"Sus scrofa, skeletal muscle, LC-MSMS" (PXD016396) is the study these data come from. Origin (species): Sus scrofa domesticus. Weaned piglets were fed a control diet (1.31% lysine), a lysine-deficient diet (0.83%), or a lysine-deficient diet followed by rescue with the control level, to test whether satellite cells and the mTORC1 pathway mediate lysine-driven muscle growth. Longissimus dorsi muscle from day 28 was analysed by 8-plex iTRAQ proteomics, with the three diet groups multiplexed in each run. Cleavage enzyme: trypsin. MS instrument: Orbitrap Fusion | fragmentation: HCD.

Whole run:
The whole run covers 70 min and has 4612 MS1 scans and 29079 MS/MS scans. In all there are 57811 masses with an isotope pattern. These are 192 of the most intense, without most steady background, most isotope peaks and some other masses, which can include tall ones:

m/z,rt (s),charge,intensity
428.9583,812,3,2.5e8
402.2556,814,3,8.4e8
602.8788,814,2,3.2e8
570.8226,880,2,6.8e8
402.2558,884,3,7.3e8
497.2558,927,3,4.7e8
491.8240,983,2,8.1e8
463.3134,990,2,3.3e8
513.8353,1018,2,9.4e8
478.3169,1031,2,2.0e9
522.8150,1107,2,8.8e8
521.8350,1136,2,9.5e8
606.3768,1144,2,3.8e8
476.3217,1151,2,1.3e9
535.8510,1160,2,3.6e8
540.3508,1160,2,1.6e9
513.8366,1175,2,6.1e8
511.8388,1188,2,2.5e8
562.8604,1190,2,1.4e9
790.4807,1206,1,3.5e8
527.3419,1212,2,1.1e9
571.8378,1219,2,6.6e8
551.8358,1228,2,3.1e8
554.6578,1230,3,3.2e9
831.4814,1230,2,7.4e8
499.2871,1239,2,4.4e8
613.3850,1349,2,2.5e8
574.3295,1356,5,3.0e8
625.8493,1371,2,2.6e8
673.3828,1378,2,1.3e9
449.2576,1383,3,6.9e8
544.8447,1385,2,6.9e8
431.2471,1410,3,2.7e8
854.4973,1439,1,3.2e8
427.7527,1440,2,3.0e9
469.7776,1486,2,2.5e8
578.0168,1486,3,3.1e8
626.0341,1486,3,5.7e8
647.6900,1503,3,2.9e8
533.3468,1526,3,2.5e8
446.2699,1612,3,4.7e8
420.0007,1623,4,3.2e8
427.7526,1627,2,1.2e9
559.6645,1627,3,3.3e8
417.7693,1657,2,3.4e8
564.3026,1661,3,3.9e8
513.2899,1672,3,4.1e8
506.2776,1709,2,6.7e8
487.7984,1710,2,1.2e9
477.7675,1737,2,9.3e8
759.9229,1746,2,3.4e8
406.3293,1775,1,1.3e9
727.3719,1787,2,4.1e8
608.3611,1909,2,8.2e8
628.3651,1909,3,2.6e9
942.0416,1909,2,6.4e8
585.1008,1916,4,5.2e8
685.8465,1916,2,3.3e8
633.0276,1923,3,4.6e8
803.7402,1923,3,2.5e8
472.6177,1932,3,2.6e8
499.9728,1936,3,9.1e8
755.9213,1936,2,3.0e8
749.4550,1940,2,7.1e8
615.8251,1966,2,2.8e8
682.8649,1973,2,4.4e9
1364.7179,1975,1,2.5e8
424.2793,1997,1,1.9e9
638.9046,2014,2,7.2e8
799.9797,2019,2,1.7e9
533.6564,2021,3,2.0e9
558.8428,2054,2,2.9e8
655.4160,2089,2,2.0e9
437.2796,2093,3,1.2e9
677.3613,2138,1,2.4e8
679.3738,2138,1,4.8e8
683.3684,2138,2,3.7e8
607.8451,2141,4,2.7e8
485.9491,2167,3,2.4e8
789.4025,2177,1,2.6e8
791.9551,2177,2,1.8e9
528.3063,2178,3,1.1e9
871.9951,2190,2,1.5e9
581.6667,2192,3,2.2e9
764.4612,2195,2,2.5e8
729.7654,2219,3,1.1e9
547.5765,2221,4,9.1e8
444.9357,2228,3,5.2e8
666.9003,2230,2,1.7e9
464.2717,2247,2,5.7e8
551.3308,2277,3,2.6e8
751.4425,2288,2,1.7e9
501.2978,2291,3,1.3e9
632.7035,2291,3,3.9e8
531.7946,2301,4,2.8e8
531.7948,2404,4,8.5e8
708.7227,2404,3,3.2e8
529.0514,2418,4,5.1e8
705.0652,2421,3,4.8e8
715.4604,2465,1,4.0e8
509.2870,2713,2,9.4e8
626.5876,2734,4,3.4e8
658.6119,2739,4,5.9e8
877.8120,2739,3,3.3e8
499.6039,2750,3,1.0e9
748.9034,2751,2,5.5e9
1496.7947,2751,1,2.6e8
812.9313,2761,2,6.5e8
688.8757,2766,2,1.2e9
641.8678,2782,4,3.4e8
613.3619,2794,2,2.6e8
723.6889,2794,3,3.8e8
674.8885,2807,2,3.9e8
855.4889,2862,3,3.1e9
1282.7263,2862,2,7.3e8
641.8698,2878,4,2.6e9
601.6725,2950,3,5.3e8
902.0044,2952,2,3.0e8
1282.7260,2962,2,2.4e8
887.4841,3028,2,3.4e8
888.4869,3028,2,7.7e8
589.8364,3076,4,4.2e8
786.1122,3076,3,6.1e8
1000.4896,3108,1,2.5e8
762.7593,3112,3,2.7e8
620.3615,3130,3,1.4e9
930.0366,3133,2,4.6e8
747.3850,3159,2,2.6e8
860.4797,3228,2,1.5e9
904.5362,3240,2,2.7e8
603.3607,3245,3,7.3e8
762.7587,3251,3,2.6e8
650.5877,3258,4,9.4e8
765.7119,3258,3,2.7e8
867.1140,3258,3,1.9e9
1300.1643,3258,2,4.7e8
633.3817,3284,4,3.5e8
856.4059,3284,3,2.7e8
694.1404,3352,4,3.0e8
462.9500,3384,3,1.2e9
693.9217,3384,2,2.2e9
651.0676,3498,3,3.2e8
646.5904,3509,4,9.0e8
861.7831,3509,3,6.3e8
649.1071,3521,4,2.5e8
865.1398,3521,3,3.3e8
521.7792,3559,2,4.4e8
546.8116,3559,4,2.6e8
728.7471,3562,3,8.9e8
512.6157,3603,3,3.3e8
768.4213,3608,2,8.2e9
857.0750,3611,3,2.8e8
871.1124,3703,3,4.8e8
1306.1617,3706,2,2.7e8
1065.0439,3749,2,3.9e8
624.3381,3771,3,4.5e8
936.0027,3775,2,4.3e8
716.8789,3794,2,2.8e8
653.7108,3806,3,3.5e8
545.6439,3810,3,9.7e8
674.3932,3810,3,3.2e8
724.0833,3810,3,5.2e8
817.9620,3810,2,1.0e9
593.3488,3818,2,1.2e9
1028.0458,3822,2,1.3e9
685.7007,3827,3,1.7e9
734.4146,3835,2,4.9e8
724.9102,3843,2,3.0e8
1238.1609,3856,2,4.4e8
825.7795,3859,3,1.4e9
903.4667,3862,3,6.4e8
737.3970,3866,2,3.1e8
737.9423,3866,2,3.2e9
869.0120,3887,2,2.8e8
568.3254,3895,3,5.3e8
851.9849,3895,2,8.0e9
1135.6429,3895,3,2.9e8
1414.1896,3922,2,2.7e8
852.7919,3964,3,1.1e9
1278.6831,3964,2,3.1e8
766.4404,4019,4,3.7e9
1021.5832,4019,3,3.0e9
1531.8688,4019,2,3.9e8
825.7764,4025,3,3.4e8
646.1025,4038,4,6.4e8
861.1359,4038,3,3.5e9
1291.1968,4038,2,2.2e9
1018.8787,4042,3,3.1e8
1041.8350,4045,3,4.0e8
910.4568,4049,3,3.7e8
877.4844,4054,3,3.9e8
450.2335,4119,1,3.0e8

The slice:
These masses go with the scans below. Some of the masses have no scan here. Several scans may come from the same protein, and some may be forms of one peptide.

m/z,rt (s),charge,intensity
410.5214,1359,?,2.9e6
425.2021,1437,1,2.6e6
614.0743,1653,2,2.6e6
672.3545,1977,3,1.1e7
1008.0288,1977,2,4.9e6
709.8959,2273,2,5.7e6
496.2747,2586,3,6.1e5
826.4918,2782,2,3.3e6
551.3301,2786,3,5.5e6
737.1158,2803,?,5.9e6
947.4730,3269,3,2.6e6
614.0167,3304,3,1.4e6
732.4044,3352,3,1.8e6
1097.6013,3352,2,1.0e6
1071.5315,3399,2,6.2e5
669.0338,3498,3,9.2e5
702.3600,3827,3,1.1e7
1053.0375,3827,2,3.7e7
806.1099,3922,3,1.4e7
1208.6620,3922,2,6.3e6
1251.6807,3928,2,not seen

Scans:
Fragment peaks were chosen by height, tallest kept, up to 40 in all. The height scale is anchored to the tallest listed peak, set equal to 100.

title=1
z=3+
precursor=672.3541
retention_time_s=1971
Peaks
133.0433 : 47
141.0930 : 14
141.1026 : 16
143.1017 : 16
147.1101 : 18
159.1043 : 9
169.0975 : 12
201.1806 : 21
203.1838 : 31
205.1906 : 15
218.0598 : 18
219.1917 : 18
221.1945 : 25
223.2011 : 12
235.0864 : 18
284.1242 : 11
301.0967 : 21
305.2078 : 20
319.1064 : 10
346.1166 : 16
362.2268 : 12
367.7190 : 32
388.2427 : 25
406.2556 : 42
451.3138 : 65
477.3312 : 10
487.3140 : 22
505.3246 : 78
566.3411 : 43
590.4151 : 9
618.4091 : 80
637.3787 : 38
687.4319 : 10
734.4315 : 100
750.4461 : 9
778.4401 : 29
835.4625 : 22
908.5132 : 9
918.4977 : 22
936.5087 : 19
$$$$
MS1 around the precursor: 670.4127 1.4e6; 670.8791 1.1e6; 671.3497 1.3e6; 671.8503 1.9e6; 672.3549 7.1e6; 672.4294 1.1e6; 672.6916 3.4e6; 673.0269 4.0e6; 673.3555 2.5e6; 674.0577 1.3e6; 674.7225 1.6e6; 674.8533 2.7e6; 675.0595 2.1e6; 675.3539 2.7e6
Best match: (+304.21)-TVLC(+57.02)GTC(+57.02)GQPADK(+304.21) (prob. 0.99)
Peaks accounted for:
m/z 734.43: y4
m/z 618.41: b3
m/z 505.32: b2
m/z 451.31: y1
m/z 133.04: immonium C(cam)
m/z 566.34: y2
m/z 406.26: b1
m/z 637.38: y3
m/z 367.72: y4^2+
m/z 778.44: b4
m/z 487.31: b2-18
m/z 835.46: b5
m/z 918.50: b6-18
m/z 301.10: int. C(+57.02)GT-18
m/z 936.51: b6
m/z 218.06: int. C(+57.02)G
m/z 346.12: int. C(+57.02)GQ
m/z 141.10: int. PA-28
m/z 169.10: int. PA
m/z 284.12: int. PAD
m/z 477.33: a2
m/z 319.11: int. C(+57.02)GT
m/z 590.42: a3
m/z 750.45: a4
m/z 908.51: a6

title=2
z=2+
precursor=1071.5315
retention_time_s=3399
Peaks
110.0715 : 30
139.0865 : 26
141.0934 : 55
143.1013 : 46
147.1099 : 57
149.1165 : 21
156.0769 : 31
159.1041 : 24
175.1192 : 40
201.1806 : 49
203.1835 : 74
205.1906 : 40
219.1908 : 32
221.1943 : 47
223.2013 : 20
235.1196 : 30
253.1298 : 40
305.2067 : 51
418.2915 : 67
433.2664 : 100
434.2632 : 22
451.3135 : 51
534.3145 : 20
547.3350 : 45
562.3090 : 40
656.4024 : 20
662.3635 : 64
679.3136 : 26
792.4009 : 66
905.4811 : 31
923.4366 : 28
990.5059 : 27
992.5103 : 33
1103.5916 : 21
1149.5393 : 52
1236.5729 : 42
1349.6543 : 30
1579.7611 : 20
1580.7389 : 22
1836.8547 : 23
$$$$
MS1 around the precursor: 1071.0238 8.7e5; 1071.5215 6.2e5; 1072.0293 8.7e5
Best match: (+304.21)-QETELSPEMISSGSWR via the M+1 peak (prob. 0.99)
Peaks accounted for:
m/z 433.27: b1
m/z 792.40: b4
m/z 1149.54: y10
m/z 1236.57: y11
m/z 175.12: y1
m/z 562.31: b2
m/z 992.51: b6
m/z 905.48: b5
m/z 1349.65: b9
m/z 923.44: y8
m/z 679.31: y6
m/z 1579.76: y14
m/z 534.31: a2

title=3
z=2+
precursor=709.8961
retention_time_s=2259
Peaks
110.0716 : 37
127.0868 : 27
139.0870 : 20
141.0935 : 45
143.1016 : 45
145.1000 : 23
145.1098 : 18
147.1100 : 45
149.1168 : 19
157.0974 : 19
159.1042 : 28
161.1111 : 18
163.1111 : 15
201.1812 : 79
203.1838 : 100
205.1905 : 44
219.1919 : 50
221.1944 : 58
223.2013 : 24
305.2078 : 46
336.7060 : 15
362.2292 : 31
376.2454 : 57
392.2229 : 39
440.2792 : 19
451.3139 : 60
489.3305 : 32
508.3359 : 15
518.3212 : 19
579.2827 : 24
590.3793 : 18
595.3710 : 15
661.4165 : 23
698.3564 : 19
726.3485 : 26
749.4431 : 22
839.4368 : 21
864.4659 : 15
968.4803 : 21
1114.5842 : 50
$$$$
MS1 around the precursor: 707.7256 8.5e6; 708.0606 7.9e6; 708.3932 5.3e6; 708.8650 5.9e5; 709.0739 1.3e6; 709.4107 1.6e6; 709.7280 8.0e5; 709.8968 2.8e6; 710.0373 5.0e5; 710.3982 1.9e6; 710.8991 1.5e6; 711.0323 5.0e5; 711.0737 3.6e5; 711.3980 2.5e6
Best match: (+304.21)-GGC(+57.02)FLEK(+304.21) (prob. 0.65) or anything else (prob. 0.35)
Peaks accounted for:
m/z 451.31: y1
m/z 305.21: tag ion
m/z 362.23: b1
m/z 726.35: b4
m/z 579.28: b3
m/z 968.48: b6
m/z 839.44: b5
m/z 698.36: a4

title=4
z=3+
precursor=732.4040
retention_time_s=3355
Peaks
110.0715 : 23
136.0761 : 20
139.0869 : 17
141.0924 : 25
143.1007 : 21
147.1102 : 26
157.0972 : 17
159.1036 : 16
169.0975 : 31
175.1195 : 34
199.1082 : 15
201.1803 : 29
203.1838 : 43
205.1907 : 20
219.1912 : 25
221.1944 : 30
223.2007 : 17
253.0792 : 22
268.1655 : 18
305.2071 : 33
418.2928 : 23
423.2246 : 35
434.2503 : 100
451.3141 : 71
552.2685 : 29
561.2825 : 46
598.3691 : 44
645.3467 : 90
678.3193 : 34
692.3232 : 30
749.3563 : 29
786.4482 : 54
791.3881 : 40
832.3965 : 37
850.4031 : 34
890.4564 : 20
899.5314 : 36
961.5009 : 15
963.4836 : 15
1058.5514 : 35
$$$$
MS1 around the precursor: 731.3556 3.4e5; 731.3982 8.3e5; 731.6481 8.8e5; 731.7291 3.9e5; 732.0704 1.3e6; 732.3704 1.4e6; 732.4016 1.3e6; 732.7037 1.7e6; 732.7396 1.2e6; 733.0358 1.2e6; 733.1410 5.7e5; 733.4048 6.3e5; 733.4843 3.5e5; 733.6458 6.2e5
Best match: (+304.21)-EPNPPIDEVISTPGVVAR via the M+1 peak (prob. 0.90)
Peaks accounted for:
m/z 434.25: b1
m/z 645.35: b3
m/z 786.45: y8
m/z 598.37: y6
m/z 899.53: y9
m/z 423.22: int. PPID
m/z 175.12: y1
m/z 552.27: int. PPIDE

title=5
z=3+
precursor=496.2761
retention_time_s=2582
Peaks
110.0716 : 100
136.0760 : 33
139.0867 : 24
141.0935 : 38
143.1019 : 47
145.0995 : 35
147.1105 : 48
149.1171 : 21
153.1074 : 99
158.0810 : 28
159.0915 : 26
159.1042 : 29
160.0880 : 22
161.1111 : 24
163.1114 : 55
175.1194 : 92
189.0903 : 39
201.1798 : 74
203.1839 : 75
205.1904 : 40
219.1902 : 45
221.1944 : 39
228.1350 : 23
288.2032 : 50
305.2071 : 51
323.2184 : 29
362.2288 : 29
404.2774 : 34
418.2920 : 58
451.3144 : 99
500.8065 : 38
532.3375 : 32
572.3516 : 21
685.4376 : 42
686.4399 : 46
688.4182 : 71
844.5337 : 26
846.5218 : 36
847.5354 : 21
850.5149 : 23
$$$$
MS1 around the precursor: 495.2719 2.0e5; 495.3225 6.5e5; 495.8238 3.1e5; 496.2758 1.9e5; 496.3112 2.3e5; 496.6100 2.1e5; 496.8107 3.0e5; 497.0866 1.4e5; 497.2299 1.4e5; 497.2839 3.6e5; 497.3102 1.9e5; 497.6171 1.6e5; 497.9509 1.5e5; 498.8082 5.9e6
Best match: unknown

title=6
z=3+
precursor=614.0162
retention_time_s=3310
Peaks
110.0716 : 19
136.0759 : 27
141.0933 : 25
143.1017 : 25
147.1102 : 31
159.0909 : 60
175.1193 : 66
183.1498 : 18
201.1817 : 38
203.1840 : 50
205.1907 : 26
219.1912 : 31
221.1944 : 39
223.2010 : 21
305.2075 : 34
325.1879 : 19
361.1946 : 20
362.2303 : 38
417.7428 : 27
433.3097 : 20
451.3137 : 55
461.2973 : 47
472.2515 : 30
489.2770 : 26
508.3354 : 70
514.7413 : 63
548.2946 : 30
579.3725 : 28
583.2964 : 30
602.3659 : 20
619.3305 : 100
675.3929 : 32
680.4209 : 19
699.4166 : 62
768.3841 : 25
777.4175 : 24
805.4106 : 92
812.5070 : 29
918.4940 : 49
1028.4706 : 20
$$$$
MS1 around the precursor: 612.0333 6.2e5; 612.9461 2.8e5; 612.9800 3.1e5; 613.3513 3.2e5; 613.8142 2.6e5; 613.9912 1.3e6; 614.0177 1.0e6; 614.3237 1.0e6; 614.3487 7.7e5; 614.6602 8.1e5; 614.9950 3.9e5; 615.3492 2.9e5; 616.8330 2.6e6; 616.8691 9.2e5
Best match: (+304.21)-NEAWILETAGK(+304.21) (prob. 0.99)
Peaks accounted for:
m/z 619.33: b3
m/z 805.41: b4
m/z 508.34: y2
m/z 159.09: immonium W
m/z 451.31: y1
m/z 918.49: b5
m/z 548.29: b2
m/z 579.37: y3
m/z 777.42: a4
m/z 680.42: y4

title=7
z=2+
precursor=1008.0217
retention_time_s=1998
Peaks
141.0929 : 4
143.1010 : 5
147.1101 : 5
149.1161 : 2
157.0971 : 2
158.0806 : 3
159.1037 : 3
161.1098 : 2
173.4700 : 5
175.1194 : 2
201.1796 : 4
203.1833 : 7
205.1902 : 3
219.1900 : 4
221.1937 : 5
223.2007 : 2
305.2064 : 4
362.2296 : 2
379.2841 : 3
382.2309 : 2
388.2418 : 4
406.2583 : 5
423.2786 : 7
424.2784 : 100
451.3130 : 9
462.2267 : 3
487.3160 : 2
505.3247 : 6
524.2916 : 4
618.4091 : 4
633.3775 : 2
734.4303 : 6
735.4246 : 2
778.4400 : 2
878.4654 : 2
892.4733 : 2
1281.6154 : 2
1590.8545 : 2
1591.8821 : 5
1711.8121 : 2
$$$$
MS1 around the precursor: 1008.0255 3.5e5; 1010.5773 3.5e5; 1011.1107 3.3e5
Same neutral mass as scan 1, in a different charge state and at about the same time. Shared peaks include that scan's b1, b2, b3, b4, y1 and y4.
Best match: (+304.21)-TVLC(+57.02)GTC(+57.02)GQPADK(+304.21) (prob. 0.99)
Peaks accounted for:
m/z 451.31: y1
m/z 734.43: y4
m/z 505.32: b2
m/z 406.26: b1
m/z 618.41: b3
m/z 487.32: b2-18
m/z 1281.62: b9
m/z 778.44: b4

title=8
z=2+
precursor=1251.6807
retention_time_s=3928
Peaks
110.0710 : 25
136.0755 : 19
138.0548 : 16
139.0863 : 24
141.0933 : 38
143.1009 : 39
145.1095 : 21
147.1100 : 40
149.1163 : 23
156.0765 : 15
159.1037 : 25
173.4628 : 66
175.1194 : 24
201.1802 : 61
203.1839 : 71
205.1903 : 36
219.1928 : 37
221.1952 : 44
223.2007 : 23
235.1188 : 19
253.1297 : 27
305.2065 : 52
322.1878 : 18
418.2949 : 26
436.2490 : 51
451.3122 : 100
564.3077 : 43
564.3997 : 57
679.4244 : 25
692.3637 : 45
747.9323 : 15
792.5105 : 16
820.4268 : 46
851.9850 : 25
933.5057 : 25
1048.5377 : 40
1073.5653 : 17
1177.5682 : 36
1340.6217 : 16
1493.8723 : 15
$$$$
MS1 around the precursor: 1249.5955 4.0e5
Best match: (+304.21)-MQQQLDEYQELLDIK(+304.21) (prob. 0.90)
Peaks accounted for:
m/z 451.31: y1
m/z 564.40: y2
m/z 436.25: b1
m/z 820.43: b4
m/z 692.36: b3
m/z 564.31: b2
m/z 1048.54: b6
m/z 1177.57: b7
m/z 679.42: y3
m/z 933.51: b5
m/z 136.08: immonium Y
m/z 792.51: y4
m/z 1340.62: b8

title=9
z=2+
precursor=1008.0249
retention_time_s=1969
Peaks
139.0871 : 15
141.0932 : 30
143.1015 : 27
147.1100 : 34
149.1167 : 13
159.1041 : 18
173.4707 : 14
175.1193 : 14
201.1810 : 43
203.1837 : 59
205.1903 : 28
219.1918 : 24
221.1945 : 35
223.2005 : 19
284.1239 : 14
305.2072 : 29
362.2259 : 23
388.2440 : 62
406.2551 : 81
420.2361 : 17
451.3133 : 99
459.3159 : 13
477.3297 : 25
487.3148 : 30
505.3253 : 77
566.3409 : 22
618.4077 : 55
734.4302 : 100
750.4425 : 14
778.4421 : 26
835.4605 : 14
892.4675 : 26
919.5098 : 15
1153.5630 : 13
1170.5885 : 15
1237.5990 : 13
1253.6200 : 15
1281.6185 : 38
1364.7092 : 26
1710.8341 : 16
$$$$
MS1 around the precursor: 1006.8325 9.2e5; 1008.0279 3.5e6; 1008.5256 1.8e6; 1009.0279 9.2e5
The same neutral mass as scan 1, at another charge and at about the same time. Recurring here: scan 1's b1, b2, b3, b4, b5, y1, y2 and y4.
Best match: (+304.21)-TVLC(+57.02)GTC(+57.02)GQPADK(+304.21) (prob. 0.99)
Peaks accounted for:
m/z 734.43: y4
m/z 451.31: y1
m/z 406.26: b1
m/z 505.33: b2
m/z 618.41: b3
m/z 1281.62: b9
m/z 487.31: b2-18
m/z 778.44: b4
m/z 477.33: a2
m/z 566.34: y2
m/z 1253.62: a9
m/z 919.51: y6
m/z 750.44: a4
m/z 835.46: b5
m/z 284.12: int. PAD
m/z 1153.56: b8
m/z 1237.60: y9

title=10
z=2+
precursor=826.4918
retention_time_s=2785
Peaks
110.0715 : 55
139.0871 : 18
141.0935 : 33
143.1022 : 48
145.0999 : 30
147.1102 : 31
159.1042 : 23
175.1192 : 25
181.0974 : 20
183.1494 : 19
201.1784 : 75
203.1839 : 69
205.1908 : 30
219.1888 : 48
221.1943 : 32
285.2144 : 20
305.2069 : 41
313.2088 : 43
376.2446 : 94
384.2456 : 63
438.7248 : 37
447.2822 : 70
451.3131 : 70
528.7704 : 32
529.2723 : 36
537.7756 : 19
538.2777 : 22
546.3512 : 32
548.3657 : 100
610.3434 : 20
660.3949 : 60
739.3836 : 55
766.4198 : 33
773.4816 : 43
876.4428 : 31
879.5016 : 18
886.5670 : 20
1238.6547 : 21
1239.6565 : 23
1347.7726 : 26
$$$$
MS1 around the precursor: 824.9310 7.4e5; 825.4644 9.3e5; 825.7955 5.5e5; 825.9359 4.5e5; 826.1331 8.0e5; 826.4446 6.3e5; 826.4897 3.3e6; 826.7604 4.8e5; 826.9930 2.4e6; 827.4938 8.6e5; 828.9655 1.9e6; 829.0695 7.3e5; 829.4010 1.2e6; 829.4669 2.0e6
Best match: (+304.21)-AAVNLLGEEK(+304.21) (prob. 0.99)
Peaks accounted for:
m/z 376.24: b1
m/z 451.31: y1
m/z 447.28: b2
m/z 660.39: b4
m/z 773.48: b5
m/z 766.42: y4
m/z 546.35: b3
m/z 886.57: b6
m/z 879.50: y5

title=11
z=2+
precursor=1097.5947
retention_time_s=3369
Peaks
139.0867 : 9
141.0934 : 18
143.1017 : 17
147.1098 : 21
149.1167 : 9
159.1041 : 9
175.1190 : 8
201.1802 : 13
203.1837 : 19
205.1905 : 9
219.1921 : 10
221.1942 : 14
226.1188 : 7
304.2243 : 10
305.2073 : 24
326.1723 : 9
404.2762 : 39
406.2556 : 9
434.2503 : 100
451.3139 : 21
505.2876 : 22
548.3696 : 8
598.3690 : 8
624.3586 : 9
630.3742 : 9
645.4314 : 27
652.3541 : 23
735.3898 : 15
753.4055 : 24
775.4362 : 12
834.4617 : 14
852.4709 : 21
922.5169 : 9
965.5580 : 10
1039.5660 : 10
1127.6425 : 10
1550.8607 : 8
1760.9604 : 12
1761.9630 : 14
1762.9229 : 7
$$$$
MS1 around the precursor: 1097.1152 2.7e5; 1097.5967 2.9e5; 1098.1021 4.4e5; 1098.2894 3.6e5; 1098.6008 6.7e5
Best match: (+304.21)-EPNPPIDEVISTPGVVAR (prob. 0.90)
Peaks accounted for:
m/z 1761.96: y17 iso1
m/z 775.44: y15^2+
m/z 1760.96: y17
m/z 1127.64: y11
m/z 326.17: int. PID
m/z 175.12: y1
m/z 598.37: y6

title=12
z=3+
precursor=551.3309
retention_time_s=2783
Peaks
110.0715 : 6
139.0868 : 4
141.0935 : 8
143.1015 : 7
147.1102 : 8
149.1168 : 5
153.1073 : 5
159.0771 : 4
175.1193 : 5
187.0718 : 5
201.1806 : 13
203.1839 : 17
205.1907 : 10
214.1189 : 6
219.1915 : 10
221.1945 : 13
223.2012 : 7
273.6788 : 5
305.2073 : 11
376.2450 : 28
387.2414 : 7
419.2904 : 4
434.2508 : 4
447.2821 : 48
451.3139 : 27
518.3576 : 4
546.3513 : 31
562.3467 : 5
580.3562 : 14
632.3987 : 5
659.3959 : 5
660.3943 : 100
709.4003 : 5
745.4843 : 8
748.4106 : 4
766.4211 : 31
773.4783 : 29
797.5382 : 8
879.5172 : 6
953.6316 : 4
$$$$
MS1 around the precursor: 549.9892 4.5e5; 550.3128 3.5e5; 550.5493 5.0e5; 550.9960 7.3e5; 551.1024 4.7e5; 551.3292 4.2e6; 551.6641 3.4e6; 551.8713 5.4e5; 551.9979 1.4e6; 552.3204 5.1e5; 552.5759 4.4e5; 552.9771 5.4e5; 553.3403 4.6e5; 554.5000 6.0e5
The same neutral mass as scan 10, in a different charge state and at about the same time. The peaks in common include that scan's b1, b2, b3, b4, b5, y1 and y4.
Best match: (+304.21)-AAVNLLGEEK(+304.21) (prob. 0.99)
Peaks accounted for:
m/z 660.39: b4
m/z 447.28: b2
m/z 546.35: b3
m/z 766.42: y4
m/z 773.48: b5
m/z 376.25: b1
m/z 451.31: y1
m/z 580.36: y2
m/z 745.48: a5
m/z 214.12: int. VN
m/z 562.35: y2-18
m/z 709.40: y3
m/z 632.40: a4
m/z 187.07: int. GE
m/z 518.36: a3
m/z 419.29: a2
m/z 159.08: int. GE-28
m/z 748.41: y4-18

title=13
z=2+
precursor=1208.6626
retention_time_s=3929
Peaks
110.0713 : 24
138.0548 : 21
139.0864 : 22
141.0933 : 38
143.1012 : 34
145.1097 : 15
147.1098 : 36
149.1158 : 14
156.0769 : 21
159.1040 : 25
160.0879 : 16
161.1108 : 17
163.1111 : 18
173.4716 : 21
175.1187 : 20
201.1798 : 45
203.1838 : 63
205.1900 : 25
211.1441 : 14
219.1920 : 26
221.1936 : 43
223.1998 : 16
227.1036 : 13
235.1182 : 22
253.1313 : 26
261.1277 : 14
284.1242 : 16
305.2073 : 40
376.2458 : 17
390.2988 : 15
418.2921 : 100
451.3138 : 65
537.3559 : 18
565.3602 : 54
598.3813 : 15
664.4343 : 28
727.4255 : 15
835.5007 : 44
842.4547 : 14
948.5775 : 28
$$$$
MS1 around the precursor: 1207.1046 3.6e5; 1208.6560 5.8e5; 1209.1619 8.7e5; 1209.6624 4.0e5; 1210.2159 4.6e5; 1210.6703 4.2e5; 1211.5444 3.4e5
Best match: (+304.21)-LFVGNLPADITEDEFK(+304.21) (prob. 0.99)
Peaks accounted for:
m/z 418.29: b1
m/z 451.31: y1
m/z 565.36: b2
m/z 835.50: b5
m/z 948.58: b6
m/z 664.43: b3
m/z 284.12: int. PAD
m/z 598.38: y2
m/z 390.30: a1
m/z 727.43: y3
m/z 842.45: y4

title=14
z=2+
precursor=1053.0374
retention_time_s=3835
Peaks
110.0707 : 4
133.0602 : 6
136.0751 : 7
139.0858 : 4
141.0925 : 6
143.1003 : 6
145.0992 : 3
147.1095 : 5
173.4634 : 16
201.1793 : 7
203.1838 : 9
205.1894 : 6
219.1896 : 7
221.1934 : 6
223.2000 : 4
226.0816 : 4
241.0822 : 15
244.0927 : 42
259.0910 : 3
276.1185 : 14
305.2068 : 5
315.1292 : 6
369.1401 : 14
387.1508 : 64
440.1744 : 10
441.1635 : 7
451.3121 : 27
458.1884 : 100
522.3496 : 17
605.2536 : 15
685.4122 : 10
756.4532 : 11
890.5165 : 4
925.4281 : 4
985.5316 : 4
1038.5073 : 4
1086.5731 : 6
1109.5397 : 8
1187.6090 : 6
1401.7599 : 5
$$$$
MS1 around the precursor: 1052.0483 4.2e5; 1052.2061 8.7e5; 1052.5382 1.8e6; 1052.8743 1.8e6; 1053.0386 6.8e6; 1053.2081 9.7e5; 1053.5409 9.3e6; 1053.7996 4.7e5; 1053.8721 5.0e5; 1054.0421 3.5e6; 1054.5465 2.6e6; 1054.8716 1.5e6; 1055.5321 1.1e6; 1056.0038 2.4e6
Best match: (+42.01)-TDQAFVTLTTNDAYAK(+304.21) (prob. 0.99)
Peaks accounted for:
m/z 458.19: b4
m/z 387.15: b3
m/z 244.09: int. DQ
m/z 451.31: y1
m/z 522.35: y2
m/z 605.25: b5
m/z 241.08: b2-18
m/z 369.14: b3-18
m/z 756.45: y4
m/z 685.41: y3
m/z 440.17: b4-18
m/z 441.16: b4-17
m/z 136.08: immonium Y
m/z 1187.61: y8
m/z 315.13: int. DQA
m/z 1086.57: y7
m/z 1401.76: y10
m/z 985.53: y6
m/z 259.09: b2

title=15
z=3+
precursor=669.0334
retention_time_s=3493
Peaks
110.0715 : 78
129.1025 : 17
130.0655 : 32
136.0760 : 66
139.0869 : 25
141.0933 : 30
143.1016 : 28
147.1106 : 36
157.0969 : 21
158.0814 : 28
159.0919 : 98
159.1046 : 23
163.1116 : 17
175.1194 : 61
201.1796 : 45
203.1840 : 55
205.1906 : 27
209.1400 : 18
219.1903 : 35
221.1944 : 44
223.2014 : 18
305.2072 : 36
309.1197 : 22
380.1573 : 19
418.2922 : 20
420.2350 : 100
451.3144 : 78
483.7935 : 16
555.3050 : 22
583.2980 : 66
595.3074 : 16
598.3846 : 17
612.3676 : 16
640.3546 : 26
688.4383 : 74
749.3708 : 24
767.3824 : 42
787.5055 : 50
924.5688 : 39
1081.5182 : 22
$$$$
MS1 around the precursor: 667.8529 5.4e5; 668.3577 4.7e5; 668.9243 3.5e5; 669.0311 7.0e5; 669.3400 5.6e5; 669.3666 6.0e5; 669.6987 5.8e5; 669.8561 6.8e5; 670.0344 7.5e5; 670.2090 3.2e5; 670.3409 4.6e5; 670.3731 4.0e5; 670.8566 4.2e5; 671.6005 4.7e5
Best match: (+304.21)-DYPSWQHVTLSVLR (prob. 0.99)
Peaks accounted for:
m/z 420.24: b1
m/z 159.09: immonium W
m/z 110.07: immonium H
m/z 688.44: y6
m/z 136.08: immonium Y
m/z 583.30: b2
m/z 175.12: y1
m/z 787.51: y7
m/z 767.38: b4
m/z 924.57: y8
m/z 749.37: b4-18
m/z 1081.52: b6
m/z 555.31: a2

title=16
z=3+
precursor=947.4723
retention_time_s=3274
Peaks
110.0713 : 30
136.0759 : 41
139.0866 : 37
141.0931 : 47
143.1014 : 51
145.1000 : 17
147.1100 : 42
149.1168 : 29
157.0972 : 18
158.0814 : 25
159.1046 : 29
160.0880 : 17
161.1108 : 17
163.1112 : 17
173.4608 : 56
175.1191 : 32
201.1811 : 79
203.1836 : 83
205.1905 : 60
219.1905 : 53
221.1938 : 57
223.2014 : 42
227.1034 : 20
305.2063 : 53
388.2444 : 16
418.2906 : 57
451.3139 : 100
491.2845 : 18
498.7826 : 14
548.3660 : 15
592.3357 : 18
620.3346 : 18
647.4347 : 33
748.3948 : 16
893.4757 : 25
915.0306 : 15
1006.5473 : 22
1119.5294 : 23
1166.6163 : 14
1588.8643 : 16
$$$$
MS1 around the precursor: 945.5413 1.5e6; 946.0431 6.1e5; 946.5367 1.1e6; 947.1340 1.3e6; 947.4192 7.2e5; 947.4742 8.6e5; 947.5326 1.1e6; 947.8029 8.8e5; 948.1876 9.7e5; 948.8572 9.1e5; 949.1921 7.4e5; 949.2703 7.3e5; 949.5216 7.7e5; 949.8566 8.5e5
Best match: (+304.21)-WEQGQADYMGADSFDNIK(+304.21)R via the M+1 peak (prob. 0.70) or anything else (prob. 0.30)
Peaks accounted for:
m/z 136.08: immonium Y
m/z 175.12: y1
m/z 1119.53: b7
m/z 620.33: b2
m/z 491.28: b1
m/z 592.34: y7^2+
m/z 748.39: b3

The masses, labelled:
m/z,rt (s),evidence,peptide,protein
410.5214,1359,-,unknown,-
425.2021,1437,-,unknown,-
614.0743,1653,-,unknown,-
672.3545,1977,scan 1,(+304.21)-TVLC(+57.02)GTC(+57.02)GQPADK(+304.21),LMNA
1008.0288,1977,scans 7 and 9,(+304.21)-TVLC(+57.02)GTC(+57.02)GQPADK(+304.21),LMNA
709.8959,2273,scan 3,(+304.21)-GGC(+57.02)FLEK(+304.21) (uncertain),"SRL, if the peptide is right"
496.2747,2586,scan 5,unknown,-
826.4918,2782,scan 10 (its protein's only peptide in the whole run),(+304.21)-AAVNLLGEEK(+304.21),Receptor expression-enhancing protein (A0A4X1U2A9) (rests on one peptide)
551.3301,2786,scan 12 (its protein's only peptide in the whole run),(+304.21)-AAVNLLGEEK(+304.21),Receptor expression-enhancing protein (A0A4X1U2A9) (rests on one peptide)
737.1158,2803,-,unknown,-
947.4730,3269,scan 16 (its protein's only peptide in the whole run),(+304.21)-WEQGQADYMGADSFDNIK(+304.21)R via the M+1 peak (uncertain),"glycogenin glucosyltransferase (A0A480PWJ1), if the peptide is right (rests on one peptide)"
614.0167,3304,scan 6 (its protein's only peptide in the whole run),(+304.21)-NEAWILETAGK(+304.21),SCRN3 (rests on one peptide)
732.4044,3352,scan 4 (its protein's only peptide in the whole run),(+304.21)-EPNPPIDEVISTPGVVAR via the M+1 peak,KPNA1 (rests on one peptide)
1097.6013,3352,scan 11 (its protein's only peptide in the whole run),(+304.21)-EPNPPIDEVISTPGVVAR,KPNA1 (rests on one peptide)
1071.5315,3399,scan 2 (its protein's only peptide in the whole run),(+304.21)-QETELSPEMISSGSWR via the M+1 peak,FARSA (rests on one peptide)
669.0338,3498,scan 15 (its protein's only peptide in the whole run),(+304.21)-DYPSWQHVTLSVLR,"Leucine--tRNA ligase, cytoplasmic (A0A8D1IU79) (rests on one peptide)"
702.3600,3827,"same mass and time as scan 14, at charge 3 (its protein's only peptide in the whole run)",(+42.01)-TDQAFVTLTTNDAYAK(+304.21),glycogenin glucosyltransferase (A0A480PWJ1) (rests on one peptide)
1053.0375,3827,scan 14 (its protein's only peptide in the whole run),(+42.01)-TDQAFVTLTTNDAYAK(+304.21),glycogenin glucosyltransferase (A0A480PWJ1) (rests on one peptide)
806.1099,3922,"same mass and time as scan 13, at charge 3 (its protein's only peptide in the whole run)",(+304.21)-LFVGNLPADITEDEFK(+304.21),RRM domain-containing protein (A0A8D0NKF7) (rests on one peptide)
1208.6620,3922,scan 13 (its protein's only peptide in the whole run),(+304.21)-LFVGNLPADITEDEFK(+304.21),RRM domain-containing protein (A0A8D0NKF7) (rests on one peptide)
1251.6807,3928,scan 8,(+304.21)-MQQQLDEYQELLDIK(+304.21),LMNA

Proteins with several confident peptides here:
- Scans 1, 7, 8 and 9: 2 peptides of Prelamin-A/C (LMNA, Q3ZD69). These scans cover residues 352-366 and 585-597 of its 664 residues.